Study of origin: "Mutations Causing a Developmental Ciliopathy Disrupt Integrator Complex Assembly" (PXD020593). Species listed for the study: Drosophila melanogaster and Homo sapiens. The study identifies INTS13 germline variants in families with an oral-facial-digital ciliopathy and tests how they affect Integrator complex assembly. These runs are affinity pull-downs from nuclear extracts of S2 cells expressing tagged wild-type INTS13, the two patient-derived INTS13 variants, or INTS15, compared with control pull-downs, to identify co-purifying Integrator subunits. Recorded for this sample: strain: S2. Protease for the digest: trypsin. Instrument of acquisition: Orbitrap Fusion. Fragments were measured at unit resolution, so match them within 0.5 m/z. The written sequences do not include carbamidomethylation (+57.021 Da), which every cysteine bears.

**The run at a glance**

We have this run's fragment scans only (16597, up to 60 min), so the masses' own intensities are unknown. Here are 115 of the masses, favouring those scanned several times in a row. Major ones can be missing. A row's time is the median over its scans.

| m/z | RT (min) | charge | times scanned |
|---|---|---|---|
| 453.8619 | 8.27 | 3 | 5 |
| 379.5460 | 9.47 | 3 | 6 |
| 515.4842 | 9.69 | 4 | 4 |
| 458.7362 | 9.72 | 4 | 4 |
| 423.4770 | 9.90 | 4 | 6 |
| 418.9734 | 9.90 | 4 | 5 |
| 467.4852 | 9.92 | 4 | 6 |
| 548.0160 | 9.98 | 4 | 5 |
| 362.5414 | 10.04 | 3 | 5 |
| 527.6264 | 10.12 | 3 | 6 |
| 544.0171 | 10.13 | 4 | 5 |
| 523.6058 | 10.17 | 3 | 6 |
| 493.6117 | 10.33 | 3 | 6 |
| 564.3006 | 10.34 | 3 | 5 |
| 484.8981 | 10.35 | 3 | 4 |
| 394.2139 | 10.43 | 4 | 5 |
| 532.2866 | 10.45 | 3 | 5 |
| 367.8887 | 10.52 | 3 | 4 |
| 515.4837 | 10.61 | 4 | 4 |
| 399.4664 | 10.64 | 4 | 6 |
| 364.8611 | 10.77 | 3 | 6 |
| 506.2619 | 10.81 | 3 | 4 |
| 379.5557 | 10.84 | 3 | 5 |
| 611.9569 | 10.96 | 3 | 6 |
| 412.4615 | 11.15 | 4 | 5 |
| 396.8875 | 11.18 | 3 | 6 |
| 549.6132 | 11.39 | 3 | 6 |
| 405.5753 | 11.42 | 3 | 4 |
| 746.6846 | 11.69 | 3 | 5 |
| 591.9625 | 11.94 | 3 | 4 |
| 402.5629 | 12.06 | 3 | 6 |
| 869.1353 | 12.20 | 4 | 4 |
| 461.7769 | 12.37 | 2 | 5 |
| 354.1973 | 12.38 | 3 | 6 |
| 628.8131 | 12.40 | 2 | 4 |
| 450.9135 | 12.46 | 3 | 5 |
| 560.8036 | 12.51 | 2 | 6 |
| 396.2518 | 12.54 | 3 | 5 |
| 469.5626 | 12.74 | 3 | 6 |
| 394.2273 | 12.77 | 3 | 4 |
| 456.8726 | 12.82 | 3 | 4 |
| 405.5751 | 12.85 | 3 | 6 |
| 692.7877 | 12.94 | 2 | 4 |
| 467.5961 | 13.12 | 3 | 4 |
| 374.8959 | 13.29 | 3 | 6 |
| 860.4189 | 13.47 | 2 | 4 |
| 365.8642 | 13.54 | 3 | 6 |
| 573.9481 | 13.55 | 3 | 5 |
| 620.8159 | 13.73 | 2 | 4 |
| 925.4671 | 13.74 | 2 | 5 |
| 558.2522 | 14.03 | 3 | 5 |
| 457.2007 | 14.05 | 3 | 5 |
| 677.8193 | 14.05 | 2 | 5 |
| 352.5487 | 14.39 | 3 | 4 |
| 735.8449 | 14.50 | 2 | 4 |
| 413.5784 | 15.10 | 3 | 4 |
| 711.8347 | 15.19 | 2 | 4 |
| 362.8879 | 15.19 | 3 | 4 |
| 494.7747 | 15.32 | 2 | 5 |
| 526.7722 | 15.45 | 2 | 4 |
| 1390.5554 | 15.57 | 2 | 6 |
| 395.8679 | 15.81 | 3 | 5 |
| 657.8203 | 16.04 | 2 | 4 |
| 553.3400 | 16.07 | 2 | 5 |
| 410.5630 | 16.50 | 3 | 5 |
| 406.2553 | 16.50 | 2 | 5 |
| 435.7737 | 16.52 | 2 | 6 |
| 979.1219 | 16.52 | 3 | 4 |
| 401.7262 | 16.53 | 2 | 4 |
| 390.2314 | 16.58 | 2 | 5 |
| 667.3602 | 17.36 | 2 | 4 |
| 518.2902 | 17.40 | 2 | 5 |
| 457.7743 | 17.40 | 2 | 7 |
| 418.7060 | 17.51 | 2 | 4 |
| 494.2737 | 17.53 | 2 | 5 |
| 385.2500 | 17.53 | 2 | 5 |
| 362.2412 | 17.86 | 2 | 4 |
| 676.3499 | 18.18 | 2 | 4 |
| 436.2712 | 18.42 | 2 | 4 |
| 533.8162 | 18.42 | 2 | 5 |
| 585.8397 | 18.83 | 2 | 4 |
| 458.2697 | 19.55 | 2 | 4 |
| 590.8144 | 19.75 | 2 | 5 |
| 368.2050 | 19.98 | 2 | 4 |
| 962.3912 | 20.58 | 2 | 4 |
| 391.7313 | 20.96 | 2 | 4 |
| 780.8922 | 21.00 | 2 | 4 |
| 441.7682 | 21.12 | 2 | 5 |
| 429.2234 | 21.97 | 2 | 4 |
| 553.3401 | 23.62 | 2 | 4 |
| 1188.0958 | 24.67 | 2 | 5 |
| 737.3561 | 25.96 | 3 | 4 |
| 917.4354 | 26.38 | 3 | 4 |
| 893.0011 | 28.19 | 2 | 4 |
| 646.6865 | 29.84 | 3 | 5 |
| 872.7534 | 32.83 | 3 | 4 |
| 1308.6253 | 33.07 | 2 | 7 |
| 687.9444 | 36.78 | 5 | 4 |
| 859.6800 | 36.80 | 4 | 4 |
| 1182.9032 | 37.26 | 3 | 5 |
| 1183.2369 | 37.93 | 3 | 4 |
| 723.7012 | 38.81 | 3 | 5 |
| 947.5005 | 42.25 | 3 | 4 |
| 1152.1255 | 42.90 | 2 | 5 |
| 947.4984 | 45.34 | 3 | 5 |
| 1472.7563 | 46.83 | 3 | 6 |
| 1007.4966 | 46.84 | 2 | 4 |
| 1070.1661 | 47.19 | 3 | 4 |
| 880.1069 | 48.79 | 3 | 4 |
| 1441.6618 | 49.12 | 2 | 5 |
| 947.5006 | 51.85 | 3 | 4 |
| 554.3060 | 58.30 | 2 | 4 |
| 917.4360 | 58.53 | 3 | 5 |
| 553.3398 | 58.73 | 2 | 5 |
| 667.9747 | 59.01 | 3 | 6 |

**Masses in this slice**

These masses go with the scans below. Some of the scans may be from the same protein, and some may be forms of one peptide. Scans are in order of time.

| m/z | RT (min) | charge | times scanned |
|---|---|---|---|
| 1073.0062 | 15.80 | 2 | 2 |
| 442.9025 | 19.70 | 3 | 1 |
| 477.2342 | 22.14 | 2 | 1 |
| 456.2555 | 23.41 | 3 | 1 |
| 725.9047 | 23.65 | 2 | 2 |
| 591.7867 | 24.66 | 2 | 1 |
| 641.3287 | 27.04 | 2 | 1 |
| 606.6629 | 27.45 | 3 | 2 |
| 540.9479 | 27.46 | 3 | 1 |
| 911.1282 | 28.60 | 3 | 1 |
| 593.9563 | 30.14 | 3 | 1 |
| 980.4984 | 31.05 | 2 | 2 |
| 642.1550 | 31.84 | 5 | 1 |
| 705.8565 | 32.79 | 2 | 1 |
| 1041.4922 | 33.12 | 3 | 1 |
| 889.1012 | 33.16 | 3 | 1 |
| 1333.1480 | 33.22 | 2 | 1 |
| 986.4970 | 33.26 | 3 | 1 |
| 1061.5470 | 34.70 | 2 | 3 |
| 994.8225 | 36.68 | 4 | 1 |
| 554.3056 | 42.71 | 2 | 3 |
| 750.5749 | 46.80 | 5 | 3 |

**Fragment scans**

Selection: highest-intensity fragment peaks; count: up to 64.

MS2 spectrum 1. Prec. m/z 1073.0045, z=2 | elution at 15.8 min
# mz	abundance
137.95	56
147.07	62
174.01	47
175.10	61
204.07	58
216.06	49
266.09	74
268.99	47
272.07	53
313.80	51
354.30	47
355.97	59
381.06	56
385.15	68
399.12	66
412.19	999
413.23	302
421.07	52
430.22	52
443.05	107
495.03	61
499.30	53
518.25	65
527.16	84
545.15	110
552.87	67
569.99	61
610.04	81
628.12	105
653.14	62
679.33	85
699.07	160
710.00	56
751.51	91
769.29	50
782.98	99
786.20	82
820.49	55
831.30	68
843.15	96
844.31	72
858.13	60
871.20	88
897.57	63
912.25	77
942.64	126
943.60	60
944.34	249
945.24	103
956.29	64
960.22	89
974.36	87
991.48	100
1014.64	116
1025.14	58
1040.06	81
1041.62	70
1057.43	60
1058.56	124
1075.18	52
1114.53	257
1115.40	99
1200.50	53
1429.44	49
Fragment matches: {"y1": 147.07, "y4": 412.19, "y8": 786.20, "y9": 843.15, "y10": 944.34, "y11": 1057.43, "y12": 1114.53, "b3": 216.06, "b8": 545.15, "b13": 960.22, "y8-17": 769.29, "b6-18": 399.12, "b8-18": 527.16, "b9-18": 628.12, "b10-18": 699.07, "b12-18": 871.20, "y4 M+1": 413.23, "y10 M+1": 945.24, "y12 M+1": 1115.40}
Suggested sequence: SGAGGSGATAGDAAGLTGGSTEPPAK, probability 0.90

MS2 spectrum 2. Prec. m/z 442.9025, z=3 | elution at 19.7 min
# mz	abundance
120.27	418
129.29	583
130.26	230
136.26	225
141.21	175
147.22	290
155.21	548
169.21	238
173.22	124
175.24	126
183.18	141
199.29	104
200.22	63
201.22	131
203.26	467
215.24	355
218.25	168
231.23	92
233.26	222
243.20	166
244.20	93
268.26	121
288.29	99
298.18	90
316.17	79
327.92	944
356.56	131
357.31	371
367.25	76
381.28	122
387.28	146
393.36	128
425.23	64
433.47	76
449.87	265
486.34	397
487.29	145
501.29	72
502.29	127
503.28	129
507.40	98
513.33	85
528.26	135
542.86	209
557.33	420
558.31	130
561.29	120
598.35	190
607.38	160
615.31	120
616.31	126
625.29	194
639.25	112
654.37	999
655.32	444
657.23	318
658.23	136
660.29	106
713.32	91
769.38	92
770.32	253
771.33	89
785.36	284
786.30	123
Fragment matches: {"y1": 147.22, "y2": 218.25, "y3": 381.28, "y4": 528.26, "y5": 657.23, "y6": 785.36, "y6^2": 393.36, "y7^2": 449.87, "y8^2": 507.40, "y9^2": 542.86, "y10^2": 607.38, "b2": 243.20, "a2": 215.24, "Imm-F": 120.27, "Imm-Y": 136.26, "y5 M+1": 658.23, "y6 M+1": 786.30}
Suggested sequence: LEADIKEFYAK, probability 0.99

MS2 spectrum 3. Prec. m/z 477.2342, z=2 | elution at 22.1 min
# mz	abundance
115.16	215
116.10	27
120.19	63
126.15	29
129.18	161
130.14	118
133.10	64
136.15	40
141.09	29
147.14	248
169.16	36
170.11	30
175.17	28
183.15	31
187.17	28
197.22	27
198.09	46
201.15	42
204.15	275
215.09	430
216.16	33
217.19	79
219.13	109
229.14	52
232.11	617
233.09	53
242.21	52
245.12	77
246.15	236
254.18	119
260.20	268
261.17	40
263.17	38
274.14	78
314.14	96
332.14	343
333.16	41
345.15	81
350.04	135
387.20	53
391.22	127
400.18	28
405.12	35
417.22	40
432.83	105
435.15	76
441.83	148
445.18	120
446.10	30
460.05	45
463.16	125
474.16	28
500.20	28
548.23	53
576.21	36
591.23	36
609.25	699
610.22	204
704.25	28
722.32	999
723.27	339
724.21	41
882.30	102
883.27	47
Fragment matches: {"y1": 147.14, "y2": 260.20, "y3": 391.22, "y5": 609.25, "y6": 722.32, "y7": 882.30, "y7^2": 441.83, "b2": 232.11, "b3": 345.15, "y1-18": 129.18, "y2-18": 242.21, "y5-18": 591.23, "y7-18^2": 432.83, "a2": 204.15, "y5 M+1": 610.22, "y6 M+1": 723.27, "y7 M+1": 883.27}
Suggested sequence: ACLMSMLK, probability 0.99

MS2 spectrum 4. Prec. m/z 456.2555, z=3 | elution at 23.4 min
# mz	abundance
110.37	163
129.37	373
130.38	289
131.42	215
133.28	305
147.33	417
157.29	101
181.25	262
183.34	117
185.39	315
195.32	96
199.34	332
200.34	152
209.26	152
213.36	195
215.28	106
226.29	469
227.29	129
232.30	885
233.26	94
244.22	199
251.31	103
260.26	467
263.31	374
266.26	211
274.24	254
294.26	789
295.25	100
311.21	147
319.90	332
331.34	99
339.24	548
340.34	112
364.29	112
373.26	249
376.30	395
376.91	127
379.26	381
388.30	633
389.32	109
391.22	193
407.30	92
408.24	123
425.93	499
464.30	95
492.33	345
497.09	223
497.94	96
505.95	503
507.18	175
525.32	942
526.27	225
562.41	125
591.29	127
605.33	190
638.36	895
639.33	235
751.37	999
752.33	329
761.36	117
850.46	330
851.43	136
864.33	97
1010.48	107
Fragment matches: {"y1": 147.33, "y2": 260.26, "y3": 331.34, "y4": 388.30, "y5": 525.32, "y5^2": 263.31, "y6": 638.36, "y6^2": 319.90, "y7": 751.37, "y7^2": 376.30, "y7^3": 251.31, "y8": 850.46, "y8^2": 425.93, "y9": 1010.48, "y9^2": 505.95, "y10^2": 562.41, "b2": 244.22, "y4 M+1": 389.32, "y5 M+1": 526.27, "y6 M+1": 639.33, "y7 M+1": 752.33, "y8 M+1": 851.43}
Suggested sequence: ENLCVLLHGALK, probability 0.99

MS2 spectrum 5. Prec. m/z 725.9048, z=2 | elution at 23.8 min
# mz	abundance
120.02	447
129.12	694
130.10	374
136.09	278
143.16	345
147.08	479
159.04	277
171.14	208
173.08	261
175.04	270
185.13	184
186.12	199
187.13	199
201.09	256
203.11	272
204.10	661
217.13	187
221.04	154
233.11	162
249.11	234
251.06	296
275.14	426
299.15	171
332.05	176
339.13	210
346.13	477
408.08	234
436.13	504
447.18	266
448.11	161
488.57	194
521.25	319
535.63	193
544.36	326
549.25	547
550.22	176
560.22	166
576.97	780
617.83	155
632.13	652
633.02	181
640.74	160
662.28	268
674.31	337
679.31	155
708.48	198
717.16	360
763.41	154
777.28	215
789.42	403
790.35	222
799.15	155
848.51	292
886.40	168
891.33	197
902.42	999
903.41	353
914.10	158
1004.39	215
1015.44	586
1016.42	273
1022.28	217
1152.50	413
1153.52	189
Fragment matches: {"y1": 147.08, "y2": 204.10, "y3": 275.14, "y4": 346.13, "y5": 447.18, "y6": 560.22, "y7": 674.31, "y8": 789.42, "y9": 902.42, "y10": 1015.44, "y11": 1152.50, "y11^2": 576.97, "y12^2": 640.74, "b2": 171.14, "b3": 299.15, "b4": 436.13, "b5": 549.25, "b6": 662.28, "b7": 777.28, "b8": 891.33, "b9": 1004.39, "y1-18": 129.12, "y2-18": 186.12, "a2": 143.16, "a4": 408.08, "a5": 521.25, "precursor-18^2": 717.16, "b5 M+1": 550.22, "y8 M+1": 790.35, "y9 M+1": 903.41, "y10 M+1": 1016.42, "y11 M+1": 1153.52}
Suggested sequence: GIQHLLDNLTAAGK, probability 0.99

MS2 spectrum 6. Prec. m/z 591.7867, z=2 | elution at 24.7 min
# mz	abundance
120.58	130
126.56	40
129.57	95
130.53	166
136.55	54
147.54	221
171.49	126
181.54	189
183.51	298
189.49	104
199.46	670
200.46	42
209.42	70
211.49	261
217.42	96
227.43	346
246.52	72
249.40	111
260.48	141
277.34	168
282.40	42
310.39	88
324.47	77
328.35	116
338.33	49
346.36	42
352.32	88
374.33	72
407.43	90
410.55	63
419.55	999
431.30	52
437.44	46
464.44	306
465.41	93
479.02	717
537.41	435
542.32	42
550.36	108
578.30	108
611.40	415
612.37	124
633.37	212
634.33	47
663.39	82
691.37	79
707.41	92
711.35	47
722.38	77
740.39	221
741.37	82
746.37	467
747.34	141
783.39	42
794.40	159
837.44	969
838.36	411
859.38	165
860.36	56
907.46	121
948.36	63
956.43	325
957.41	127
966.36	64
Fragment matches: {"y2": 260.48, "y3": 407.43, "y4": 464.44, "y5": 611.40, "y6": 740.39, "y7": 837.44, "y7^2": 419.55, "b3": 346.36, "y6-18": 722.38, "b3-18": 328.35, "a6": 691.37, "y4 M+1": 465.41, "y5 M+1": 612.37, "y6 M+1": 741.37, "y7 M+1": 838.36}
Suggested sequence: ESEPEFGFLK, probability 0.99

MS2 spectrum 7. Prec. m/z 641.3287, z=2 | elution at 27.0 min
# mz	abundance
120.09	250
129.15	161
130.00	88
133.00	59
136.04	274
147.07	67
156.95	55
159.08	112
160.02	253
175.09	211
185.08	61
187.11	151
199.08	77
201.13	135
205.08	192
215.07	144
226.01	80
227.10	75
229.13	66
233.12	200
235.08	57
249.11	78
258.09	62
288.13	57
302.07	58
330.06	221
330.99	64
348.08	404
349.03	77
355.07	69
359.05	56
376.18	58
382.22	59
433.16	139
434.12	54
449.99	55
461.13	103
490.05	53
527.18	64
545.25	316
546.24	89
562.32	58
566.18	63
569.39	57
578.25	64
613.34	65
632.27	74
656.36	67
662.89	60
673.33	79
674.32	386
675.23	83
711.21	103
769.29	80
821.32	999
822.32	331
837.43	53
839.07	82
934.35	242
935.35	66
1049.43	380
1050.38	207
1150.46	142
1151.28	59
Fragment matches: {"y1": 175.09, "y2": 288.13, "y5": 545.25, "y6": 674.32, "y7": 821.32, "y8": 934.35, "y9": 1049.43, "y10": 1150.46, "b2": 233.12, "b3": 348.08, "b4": 461.13, "y1-18": 156.95, "y5-18": 527.18, "y6-18": 656.36, "b2-18": 215.07, "b3-18": 330.06, "a2": 205.08, "a4": 433.16, "precursor-18^2": 632.27, "Imm-F": 120.09, "y5 M+1": 546.24, "y6 M+1": 675.23, "y7 M+1": 822.32, "y8 M+1": 935.35, "y9 M+1": 1050.38, "y10 M+1": 1151.28}
Suggested sequence: MTDIFEGSIIR, probability 0.99

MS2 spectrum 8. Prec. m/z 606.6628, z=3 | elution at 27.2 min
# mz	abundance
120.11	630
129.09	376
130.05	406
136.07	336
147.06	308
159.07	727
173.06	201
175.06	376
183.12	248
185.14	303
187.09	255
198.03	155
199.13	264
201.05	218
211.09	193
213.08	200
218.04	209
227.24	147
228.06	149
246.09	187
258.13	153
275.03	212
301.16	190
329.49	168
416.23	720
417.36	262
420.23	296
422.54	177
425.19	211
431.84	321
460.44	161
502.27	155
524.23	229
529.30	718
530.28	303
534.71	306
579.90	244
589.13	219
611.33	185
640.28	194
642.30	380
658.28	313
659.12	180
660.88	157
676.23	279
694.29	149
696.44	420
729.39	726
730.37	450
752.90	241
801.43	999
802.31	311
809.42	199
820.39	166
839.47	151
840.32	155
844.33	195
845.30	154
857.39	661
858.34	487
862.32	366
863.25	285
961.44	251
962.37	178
Fragment matches: {"y1": 175.06, "y2": 246.09, "y4": 416.23, "y5": 529.30, "y6": 642.30, "y7": 729.39, "y8": 857.39, "b2": 275.03, "b4": 502.27, "b6": 676.23, "b7": 862.32, "b7^2": 431.84, "b8": 961.44, "y2-18": 228.06, "y8-18": 839.47, "y8-18^2": 420.23, "b7-18": 844.33, "b10-18^2": 579.90, "b5 or b10^2": 589.13, "Imm-W": 159.07, "y4 M+1": 417.36, "y5 M+1": 530.28, "b8 M+1": 962.37}
Suggested sequence: HHLNSSWVQSLIGLAR, probability 0.99

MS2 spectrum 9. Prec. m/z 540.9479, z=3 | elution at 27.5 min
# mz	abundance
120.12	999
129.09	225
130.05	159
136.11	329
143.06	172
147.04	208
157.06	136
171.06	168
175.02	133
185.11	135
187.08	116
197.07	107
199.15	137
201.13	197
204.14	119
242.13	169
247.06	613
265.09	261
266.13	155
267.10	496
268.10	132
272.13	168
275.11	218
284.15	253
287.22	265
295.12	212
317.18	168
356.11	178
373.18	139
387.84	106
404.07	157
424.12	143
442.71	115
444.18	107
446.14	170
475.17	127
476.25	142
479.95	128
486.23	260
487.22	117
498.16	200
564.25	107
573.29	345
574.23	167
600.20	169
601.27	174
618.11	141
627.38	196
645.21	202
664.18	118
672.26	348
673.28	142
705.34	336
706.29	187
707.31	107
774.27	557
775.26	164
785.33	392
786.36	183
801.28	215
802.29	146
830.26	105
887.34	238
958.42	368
Fragment matches: {"y1": 147.04, "y2": 284.15, "y3^2": 199.15, "y4": 498.16, "y5": 627.38, "y6": 774.27, "y6^2": 387.84, "y7": 887.34, "y7^2": 444.18, "y8": 958.42, "y8^2": 479.95, "y11^2": 600.20, "b4^2": 247.06, "b8^2": 424.12, "b3-18": 404.07, "b6-18": 645.21, "a2": 265.09, "Imm-F": 120.12, "Imm-Y": 136.11, "y6 M+1": 775.26}
Suggested sequence: EYEAAVAIFETIHK, probability 0.99

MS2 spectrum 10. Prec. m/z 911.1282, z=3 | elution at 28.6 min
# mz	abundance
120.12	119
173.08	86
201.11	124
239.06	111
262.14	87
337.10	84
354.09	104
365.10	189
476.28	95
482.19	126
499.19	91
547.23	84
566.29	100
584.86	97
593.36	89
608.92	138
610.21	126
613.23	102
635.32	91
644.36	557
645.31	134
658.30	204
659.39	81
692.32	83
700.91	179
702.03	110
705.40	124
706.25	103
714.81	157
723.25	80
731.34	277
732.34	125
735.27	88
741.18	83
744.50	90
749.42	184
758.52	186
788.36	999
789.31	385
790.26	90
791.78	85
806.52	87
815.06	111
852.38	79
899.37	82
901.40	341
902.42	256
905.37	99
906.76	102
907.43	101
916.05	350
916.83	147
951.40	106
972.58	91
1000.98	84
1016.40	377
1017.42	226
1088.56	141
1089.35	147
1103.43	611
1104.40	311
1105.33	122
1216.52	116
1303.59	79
Fragment matches: {"y2": 262.14, "y5": 547.23, "y6": 644.36, "y7": 731.34, "y8": 788.36, "y9": 901.40, "y10": 1016.40, "y11": 1103.43, "y12": 1216.52, "y12^2": 608.92, "y13": 1303.59, "b2": 239.06, "b3": 354.09, "b4": 482.19, "b5": 610.21, "b6": 723.25, "b7": 852.38, "b8": 951.40, "b10^2": 584.86, "b11^2": 658.30, "b12^2": 714.81, "b13^2": 758.52, "b14^2": 815.06, "b16^2": 916.05, "b17^2": 972.58, "b18^2": 1000.98, "b13-18^2": 749.42, "y4 or b8^2": 476.28, "precursor-18^3": 905.37, "y6 M+1": 645.31, "y7 M+1": 732.34, "y8 M+1": 789.31, "y10 M+1": 1017.42, "y11 M+1": 1104.40}
Suggested sequence: HTDQKIEVCGFLSLSDIGSPATLSR, probability 0.99

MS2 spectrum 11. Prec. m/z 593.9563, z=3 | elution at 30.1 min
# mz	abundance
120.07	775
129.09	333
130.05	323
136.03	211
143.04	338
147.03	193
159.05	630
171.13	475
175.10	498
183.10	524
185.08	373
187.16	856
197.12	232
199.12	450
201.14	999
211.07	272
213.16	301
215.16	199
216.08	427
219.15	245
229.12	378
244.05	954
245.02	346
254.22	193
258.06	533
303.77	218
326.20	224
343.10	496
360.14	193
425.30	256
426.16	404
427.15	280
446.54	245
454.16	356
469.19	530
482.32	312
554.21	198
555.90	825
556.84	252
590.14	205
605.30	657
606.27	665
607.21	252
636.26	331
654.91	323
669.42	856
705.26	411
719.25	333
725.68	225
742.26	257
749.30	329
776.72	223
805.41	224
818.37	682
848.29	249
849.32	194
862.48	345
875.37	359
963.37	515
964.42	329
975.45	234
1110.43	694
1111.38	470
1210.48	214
Fragment matches: {"y1": 175.10, "y3": 469.19, "y4": 606.27, "y4^2": 303.77, "y5": 719.25, "y5^2": 360.14, "y6": 848.29, "y7": 963.37, "y7^2": 482.32, "y8": 1110.43, "y8^2": 555.90, "y9^2": 605.30, "y10^2": 654.91, "y12^2": 776.72, "b2": 229.12, "b2-18": 211.07, "b4-18": 454.16, "b5-17": 554.21, "a2": 201.14, "a3": 258.06, "Imm-F": 120.07, "Imm-Y": 136.03, "Imm-W": 159.05, "y4 M+1": 607.21, "y7 M+1": 964.42, "y8 M+1": 1111.38}
Suggested sequence: EVGWVVFDEIHYMR, probability 0.99

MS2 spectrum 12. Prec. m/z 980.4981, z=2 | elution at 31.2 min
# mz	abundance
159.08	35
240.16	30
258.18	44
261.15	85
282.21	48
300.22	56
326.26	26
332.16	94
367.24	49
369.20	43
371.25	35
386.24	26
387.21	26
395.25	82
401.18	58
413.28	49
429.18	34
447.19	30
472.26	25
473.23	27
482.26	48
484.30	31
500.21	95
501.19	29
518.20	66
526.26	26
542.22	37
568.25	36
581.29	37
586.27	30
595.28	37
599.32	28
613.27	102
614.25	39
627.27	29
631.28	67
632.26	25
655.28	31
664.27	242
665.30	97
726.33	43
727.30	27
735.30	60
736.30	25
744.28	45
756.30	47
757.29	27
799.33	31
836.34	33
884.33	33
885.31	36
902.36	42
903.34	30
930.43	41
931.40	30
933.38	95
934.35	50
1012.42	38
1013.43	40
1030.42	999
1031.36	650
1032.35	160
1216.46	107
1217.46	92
Fragment matches: {"y5": 664.27, "y6": 735.30, "y7": 836.34, "y8": 933.38, "y9": 1030.42, "y10": 1216.46, "b2": 261.15, "b3": 332.16, "b5": 518.20, "b6": 631.28, "b7": 744.28, "b8": 930.43, "y2-17": 258.18, "y3-18": 386.24, "y3-17": 387.21, "y9-18": 1012.42, "y9-17": 1013.43, "b4-18": 401.18, "b5-18": 500.21, "b6-18": 613.27, "b7-18": 726.33, "Imm-W": 159.08, "b6 M+1": 632.26, "y6 M+1": 736.30, "b8 M+1": 931.40, "y8 M+1": 934.35, "y9 M+1": 1031.36, "y10 M+1": 1217.46}
Suggested sequence: MEASVLLWPPTAPYEQK, probability 0.99

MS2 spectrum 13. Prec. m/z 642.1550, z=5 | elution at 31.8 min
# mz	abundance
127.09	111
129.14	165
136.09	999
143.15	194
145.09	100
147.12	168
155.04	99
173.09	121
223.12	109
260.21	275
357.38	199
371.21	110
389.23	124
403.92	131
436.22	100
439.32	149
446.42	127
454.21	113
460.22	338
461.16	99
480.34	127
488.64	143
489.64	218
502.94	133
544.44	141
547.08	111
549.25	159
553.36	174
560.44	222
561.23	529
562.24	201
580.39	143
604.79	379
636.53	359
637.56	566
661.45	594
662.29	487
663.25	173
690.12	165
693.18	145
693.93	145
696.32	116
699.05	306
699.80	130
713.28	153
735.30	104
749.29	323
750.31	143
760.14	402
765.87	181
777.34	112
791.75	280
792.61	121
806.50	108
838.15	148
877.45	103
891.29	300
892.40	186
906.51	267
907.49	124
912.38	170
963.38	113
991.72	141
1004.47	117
Compared with scan 5, this peptide measures about 1755.94 Da heavier. The peaks in common include scan 5's b4, b5, b7, b8, b9 and y1.
Fragment matches: {"y1": 147.12, "y2": 260.21, "y4": 460.22, "y5": 561.23, "y7": 749.29, "y8": 912.38, "b4": 436.22, "b5": 549.25, "b7": 777.34, "b8": 891.29, "b8^2": 446.42, "b9": 1004.47, "b9^2": 502.94, "b10^2": 553.36, "b16^2": 838.15, "b17^2": 906.51, "b17^3": 604.79, "b18^3": 637.56, "b19^2": 991.72, "b19^3": 661.45, "b20^3": 699.05, "y3 or b7^2": 389.23, "y6 or b6": 662.29, "Imm-Y": 136.09, "y4 M+1": 461.16, "y5 M+1": 562.24, "y7 M+1": 750.31, "b8 M+1": 892.40}
Suggested sequence: GIQHLLDNLTAAGKLEHVALLSYSTTAELK, probability 0.99

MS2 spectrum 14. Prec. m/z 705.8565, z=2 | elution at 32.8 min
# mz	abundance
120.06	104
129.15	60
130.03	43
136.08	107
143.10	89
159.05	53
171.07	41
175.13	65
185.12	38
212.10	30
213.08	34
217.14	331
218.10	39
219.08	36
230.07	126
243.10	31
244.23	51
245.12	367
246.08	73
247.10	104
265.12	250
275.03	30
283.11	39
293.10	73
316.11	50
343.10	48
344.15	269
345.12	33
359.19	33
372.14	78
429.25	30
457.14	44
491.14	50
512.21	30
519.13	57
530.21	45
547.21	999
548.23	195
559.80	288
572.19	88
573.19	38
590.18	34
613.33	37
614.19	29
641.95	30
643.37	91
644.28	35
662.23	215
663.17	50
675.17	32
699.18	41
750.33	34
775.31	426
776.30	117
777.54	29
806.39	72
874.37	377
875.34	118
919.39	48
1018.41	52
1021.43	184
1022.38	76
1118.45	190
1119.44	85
Fragment matches: {"y1": 175.13, "y4": 547.21, "y5": 662.23, "y6": 775.31, "y7": 874.37, "y8": 1021.43, "y9": 1118.45, "y9^2": 559.80, "b2": 293.10, "y4-17": 530.21, "b2-18": 275.03, "b3-18": 372.14, "b4-18": 519.13, "a2": 265.12, "Imm-F": 120.06, "Imm-Y": 136.08, "y4 M+1": 548.23, "y5 M+1": 663.17, "y6 M+1": 776.30, "y7 M+1": 875.34, "y8 M+1": 1022.38, "y9 M+1": 1119.44}
Suggested sequence: EYPFVLDPFQR, probability 0.99

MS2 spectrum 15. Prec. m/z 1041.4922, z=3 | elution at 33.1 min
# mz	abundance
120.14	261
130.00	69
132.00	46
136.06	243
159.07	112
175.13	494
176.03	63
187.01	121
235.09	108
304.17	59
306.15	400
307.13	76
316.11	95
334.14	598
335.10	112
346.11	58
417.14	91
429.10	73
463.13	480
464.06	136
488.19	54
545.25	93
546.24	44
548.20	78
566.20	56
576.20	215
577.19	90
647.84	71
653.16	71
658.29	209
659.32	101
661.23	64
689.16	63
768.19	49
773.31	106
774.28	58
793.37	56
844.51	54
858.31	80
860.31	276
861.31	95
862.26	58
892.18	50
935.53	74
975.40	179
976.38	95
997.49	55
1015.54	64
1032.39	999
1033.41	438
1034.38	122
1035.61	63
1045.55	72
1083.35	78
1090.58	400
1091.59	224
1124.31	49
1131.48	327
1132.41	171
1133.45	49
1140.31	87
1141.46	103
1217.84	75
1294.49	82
Fragment matches: none made
Suggested sequence: unknown

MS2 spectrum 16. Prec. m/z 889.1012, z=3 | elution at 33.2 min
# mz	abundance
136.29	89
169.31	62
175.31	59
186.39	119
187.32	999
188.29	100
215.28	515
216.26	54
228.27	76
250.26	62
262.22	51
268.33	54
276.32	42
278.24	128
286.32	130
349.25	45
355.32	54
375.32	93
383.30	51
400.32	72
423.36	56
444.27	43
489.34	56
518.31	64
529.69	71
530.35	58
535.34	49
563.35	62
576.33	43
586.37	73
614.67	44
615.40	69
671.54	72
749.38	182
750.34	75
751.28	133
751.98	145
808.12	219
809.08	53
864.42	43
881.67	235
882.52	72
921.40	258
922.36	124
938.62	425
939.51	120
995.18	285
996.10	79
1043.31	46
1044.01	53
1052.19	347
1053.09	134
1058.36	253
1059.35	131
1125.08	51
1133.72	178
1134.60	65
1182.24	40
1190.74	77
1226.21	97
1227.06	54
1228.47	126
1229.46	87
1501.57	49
Fragment matches: {"y1": 175.31, "y2": 276.32, "y3": 423.36, "y5": 749.38, "y5^2": 375.32, "y6": 864.42, "y7": 921.40, "y8": 1058.36, "y8^2": 529.69, "y10": 1228.47, "y11^2": 671.54, "y12": 1501.57, "y12^2": 751.28, "y13^2": 808.12, "y14^2": 881.67, "y15^2": 938.62, "y16^2": 995.18, "y17^2": 1052.19, "y18^2": 1133.72, "y19^2": 1190.74, "y20^2": 1226.21, "b2": 215.28, "b3": 286.32, "b4": 400.32, "b5": 563.35, "b4-17": 383.30, "a2": 187.32, "a5": 535.34, "Imm-Y": 136.29, "y5 M+1": 750.34, "y7 M+1": 922.36, "y8 M+1": 1059.35, "y10 M+1": 1229.46}
Suggested sequence: TLANYNLNFICLGLHGDYYFTR, probability 0.99

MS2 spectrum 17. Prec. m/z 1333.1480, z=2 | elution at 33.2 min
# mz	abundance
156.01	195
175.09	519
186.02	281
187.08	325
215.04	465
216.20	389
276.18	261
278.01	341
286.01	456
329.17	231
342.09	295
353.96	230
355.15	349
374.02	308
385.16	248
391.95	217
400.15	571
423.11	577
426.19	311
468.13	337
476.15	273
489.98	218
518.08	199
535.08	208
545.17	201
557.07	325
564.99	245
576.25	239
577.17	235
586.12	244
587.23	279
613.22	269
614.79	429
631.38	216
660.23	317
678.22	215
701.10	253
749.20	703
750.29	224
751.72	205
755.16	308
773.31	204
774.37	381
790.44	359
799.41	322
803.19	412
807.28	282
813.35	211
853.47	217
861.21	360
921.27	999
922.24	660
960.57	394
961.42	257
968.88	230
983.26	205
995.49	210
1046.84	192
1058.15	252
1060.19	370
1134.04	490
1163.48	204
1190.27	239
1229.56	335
Same neutral mass as scan 16, at another charge and at about the same time. The peaks in common include scan 16's b3, b4, y1, y2, y3, y5, y7 and y8.
Fragment matches: {"y1": 175.09, "y2": 276.18, "y3": 423.11, "y4": 586.12, "y5": 749.20, "y7": 921.27, "y8": 1058.15, "b2": 215.04, "b3": 286.01, "b4": 400.15, "b7": 790.44, "b5-18": 545.17, "b6-17": 660.23, "b7-17": 773.31, "a2": 187.08, "a5": 535.08, "y5 M+1": 750.29, "y7 M+1": 922.24}
Suggested sequence: TLANYNLNFICLGLHGDYYFTR, probability 0.99

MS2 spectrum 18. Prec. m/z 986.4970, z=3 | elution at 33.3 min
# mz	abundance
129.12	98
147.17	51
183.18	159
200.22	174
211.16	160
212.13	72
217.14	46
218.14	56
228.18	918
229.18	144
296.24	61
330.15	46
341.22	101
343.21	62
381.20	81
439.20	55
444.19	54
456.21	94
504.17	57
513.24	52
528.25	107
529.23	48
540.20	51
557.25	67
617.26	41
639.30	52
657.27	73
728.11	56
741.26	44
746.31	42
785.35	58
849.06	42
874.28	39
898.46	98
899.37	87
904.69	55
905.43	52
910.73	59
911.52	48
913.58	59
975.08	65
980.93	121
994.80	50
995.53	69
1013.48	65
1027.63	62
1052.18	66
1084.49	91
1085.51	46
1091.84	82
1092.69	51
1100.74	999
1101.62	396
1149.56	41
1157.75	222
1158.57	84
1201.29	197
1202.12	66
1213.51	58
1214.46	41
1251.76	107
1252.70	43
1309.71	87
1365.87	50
Against scan 2, this peptide measures about 1630.78 Da heavier. Shared peaks include scan 2's y1, y2, y3, y4, y5 and y6.
Fragment matches: {"y1": 147.17, "y2": 218.14, "y3": 381.20, "y4": 528.25, "y5": 657.27, "y6": 785.35, "y7": 898.46, "y8": 1013.48, "y9": 1084.49, "y10": 1213.51, "y14^2": 849.06, "y15^2": 913.58, "y17^2": 1052.18, "y18^2": 1100.74, "y19^2": 1157.75, "y20^2": 1201.29, "y21^2": 1251.76, "y23^2": 1365.87, "b2": 228.18, "b3": 341.22, "b4": 456.21, "b5": 557.25, "y1-18": 129.12, "y5-18": 639.30, "b2-17": 211.16, "b4-17": 439.20, "b5-17": 540.20, "b7-17": 741.26, "a2 or y2-18": 200.22, "y18-18^2 or y18-17^2": 1091.84, "y9 M+1": 1085.51, "y10 M+1": 1214.46}
Suggested sequence: LNLDTSNPNYELEKLEADIKEFYAK, probability 0.99

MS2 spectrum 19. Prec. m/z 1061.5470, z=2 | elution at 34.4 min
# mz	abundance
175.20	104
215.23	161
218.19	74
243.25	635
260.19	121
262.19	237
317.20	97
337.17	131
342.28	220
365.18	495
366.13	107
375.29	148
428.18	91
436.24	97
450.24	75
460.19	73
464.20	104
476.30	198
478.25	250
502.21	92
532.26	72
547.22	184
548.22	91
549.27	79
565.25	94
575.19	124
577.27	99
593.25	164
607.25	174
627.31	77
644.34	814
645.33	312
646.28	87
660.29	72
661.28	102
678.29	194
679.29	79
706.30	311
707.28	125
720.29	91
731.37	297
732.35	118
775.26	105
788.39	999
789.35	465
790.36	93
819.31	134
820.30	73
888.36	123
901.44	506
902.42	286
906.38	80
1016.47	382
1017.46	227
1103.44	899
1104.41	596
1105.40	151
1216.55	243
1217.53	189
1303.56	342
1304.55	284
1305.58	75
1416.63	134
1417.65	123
Relative to scan 10, this peptide measures about 609.28 Da lighter. Shared peaks include scan 10's y6, y7, y8, y9, y10, y11, y12 and y13. Moved by the same mass: that scan's b7 to 243.25 (b2 here), b8 to 342.28 (b3 here).
Fragment matches: {"y1": 175.20, "y2": 262.19, "y3": 375.29, "y4": 476.30, "y5": 547.22, "y6": 644.34, "y7": 731.37, "y8": 788.39, "y9": 901.44, "y10": 1016.47, "y11": 1103.44, "y12": 1216.55, "y13": 1303.56, "y14": 1416.63, "b2": 243.25, "b3": 342.28, "b4": 502.21, "b6": 706.30, "b7": 819.31, "b8": 906.38, "y6-17": 627.31, "b8-18": 888.36, "a2": 215.23, "a6": 678.29, "y6 M+1": 645.33, "b6 M+1": 707.28, "y7 M+1": 732.35, "y8 M+1": 789.35, "b7 M+1": 820.30, "y9 M+1": 902.42, "y10 M+1": 1017.46, "y11 M+1": 1104.41, "y12 M+1": 1217.53, "y13 M+1": 1304.55, "y14 M+1": 1417.65}
Suggested sequence: IEVCGFLSLSDIGSPATLSR, probability 0.99

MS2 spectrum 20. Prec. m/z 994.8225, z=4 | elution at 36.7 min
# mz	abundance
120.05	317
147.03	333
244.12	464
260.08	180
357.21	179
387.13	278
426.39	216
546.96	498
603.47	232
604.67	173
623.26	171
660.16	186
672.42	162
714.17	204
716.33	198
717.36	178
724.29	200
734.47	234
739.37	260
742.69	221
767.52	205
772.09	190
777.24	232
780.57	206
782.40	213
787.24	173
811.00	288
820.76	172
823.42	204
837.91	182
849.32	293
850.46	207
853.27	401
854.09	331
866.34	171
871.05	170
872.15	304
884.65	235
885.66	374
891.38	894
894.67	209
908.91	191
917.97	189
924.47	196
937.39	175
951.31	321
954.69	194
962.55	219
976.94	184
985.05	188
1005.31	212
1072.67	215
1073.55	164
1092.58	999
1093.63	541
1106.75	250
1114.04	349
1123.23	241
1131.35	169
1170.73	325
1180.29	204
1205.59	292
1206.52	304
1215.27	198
Fragment matches: {"y1": 147.03, "y2": 244.12, "y3": 357.21, "y10": 1092.58, "y10^2": 546.96, "y11": 1205.59, "y11^2": 603.47, "b14^2": 837.91, "b15^2": 894.67, "b16^2": 951.31, "b19^2": 1072.67, "b20^2": 1123.23, "b23^3": 853.27, "b24^3": 872.15, "b25^3": 891.38, "y6-17": 623.26, "b20-18^2": 1114.04, "b21-18^2": 1170.73, "b22^2 or y24^2": 1215.27, "y10 M+1": 1093.63}
Suggested sequence: HLQLAIRNDEELNKLLSGVTIAQGGVLPNIQAVLLPK picked at isotope +1, probability 0.65 or HLQLAIRNDEELNKLLSGVTIAQGGVLPN(+0.98)IQAVLLPK, probability 0.10 or HLQLAIRNDEELNKLLSGVTIAQ(+0.98)GGVLPNIQAVLLPK, probability 0.05 or anything else, probability 0.20

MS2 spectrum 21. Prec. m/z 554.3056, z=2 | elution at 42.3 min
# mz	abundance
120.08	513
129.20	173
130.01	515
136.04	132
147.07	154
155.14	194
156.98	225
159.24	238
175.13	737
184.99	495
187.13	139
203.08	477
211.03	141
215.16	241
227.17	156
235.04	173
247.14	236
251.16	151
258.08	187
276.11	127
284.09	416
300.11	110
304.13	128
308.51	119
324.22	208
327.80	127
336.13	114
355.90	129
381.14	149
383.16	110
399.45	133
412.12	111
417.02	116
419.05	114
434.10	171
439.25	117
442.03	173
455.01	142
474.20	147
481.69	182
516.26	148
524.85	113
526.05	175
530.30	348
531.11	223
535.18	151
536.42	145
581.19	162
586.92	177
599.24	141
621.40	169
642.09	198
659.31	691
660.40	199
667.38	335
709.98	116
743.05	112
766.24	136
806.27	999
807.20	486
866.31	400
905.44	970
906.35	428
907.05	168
Fragment matches: {"y2": 304.13, "y4": 530.30, "y5": 659.31, "y6": 806.27, "y7": 905.44, "b2": 203.08, "b2-18": 184.99, "b3-18": 284.09, "y1 or a2": 175.13, "Imm-F": 120.08, "y5 M+1": 660.40, "y6 M+1": 807.20, "y7 M+1": 906.35}
Suggested sequence: TTVFELIER, probability 0.99

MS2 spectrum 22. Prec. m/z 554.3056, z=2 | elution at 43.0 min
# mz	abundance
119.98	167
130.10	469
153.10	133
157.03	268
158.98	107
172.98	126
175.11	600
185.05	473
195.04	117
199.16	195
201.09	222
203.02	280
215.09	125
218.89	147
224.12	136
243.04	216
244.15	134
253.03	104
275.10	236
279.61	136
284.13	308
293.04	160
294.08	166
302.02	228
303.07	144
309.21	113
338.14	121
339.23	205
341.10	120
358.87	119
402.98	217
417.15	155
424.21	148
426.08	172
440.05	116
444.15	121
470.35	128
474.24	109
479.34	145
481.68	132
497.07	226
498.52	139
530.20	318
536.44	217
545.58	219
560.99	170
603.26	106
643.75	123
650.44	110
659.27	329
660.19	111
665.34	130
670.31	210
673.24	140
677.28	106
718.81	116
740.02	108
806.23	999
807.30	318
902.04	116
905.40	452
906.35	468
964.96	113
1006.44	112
Same precursor as scan 21. Shared peaks include that scan's b2, y4, y5, y6 and y7.
Fragment matches: {"y3": 417.15, "y4": 530.20, "y5": 659.27, "y6": 806.23, "y7": 905.40, "y8": 1006.44, "b2": 203.02, "b3": 302.02, "y1-18": 157.03, "b2-18": 185.05, "b3-18": 284.13, "b6-18": 673.24, "y1 or a2": 175.11, "Imm-F": 119.98, "y5 M+1": 660.19, "y6 M+1": 807.30}
Suggested sequence: TTVFELIER, probability 0.99

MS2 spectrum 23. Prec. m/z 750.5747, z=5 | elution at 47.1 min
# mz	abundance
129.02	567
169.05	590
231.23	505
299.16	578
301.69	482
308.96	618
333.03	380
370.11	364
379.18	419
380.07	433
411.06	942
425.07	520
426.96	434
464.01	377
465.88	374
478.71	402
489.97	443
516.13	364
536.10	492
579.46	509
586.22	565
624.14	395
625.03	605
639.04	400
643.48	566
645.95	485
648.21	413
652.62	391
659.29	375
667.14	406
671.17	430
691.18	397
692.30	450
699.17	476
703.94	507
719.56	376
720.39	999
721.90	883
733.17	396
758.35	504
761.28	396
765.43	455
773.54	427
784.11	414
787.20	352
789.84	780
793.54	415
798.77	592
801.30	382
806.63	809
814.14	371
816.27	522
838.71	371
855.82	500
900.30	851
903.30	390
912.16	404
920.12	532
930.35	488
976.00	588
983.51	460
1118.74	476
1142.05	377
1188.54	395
Fragment matches: none made
Suggested sequence: no peptide assigned

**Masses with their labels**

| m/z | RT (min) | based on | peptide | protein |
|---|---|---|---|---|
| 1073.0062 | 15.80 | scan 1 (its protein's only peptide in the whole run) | SGAGGSGATAGDAAGLTGGSTEPPAK | ush (rests on one peptide) |
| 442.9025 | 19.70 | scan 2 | LEADIKEFYAK | IntS14 |
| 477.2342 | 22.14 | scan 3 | ACLMSMLK | IntS14 |
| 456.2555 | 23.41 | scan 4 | ENLCVLLHGALK | IntS14 |
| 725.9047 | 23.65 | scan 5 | GIQHLLDNLTAAGK | IntS14 |
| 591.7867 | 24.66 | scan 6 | ESEPEFGFLK | IntS14 |
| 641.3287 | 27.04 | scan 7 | MTDIFEGSIIR | Mtr4 |
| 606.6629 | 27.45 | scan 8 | HHLNSSWVQSLIGLAR | Cdc27 |
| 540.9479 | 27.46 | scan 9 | EYEAAVAIFETIHK | Cdc27 |
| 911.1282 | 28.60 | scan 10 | HTDQKIEVCGFLSLSDIGSPATLSR | IntS14 |
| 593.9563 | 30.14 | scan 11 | EVGWVVFDEIHYMR | Mtr4 |
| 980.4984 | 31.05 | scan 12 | MEASVLLWPPTAPYEQK | IntS14 |
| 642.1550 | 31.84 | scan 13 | GIQHLLDNLTAAGKLEHVALLSYSTTAELK | IntS14 |
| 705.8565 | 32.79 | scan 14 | EYPFVLDPFQR | Mtr4 |
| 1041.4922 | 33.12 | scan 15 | unknown | - |
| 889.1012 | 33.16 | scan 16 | TLANYNLNFICLGLHGDYYFTR | IntS14 |
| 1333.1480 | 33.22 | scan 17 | TLANYNLNFICLGLHGDYYFTR | IntS14 |
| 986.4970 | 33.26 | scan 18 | LNLDTSNPNYELEKLEADIKEFYAK | IntS14 |
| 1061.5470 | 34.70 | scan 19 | IEVCGFLSLSDIGSPATLSR | IntS14 |
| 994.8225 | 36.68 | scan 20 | HLQLAIRNDEELNKLLSGVTIAQGGVLPNIQAVLLPK picked at isotope +1 (uncertain) | His2A, if the peptide is right |
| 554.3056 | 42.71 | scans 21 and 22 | TTVFELIER | IntS14 |
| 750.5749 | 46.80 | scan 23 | unknown | - |

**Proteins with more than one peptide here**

- Scans 2, 3, 4, 5, 6, 10, 12, 13, 16, 17, 18, 19, 21 and 22: 12 peptides of Integrator complex subunit 14 (IntS14, Q9VPY0). These scans cover residues 32-61, 84-91, 134-165, 214-222, 243-259, 271-295, 325-349 and 377-388 of its 587 residues.
- Scans 7, 11 and 14: 3 peptides of RNA helicase (Mtr4, Q9Y134). These scans cover residues 147-157, 257-270 and 998-1008 of its 1055 residues.
- Scans 8 and 9: 2 peptides of Cell division cycle protein 27 homolog (Cdc27, Q9VS37). These scans cover residues 572-587 and 592-605 of its 900 residues.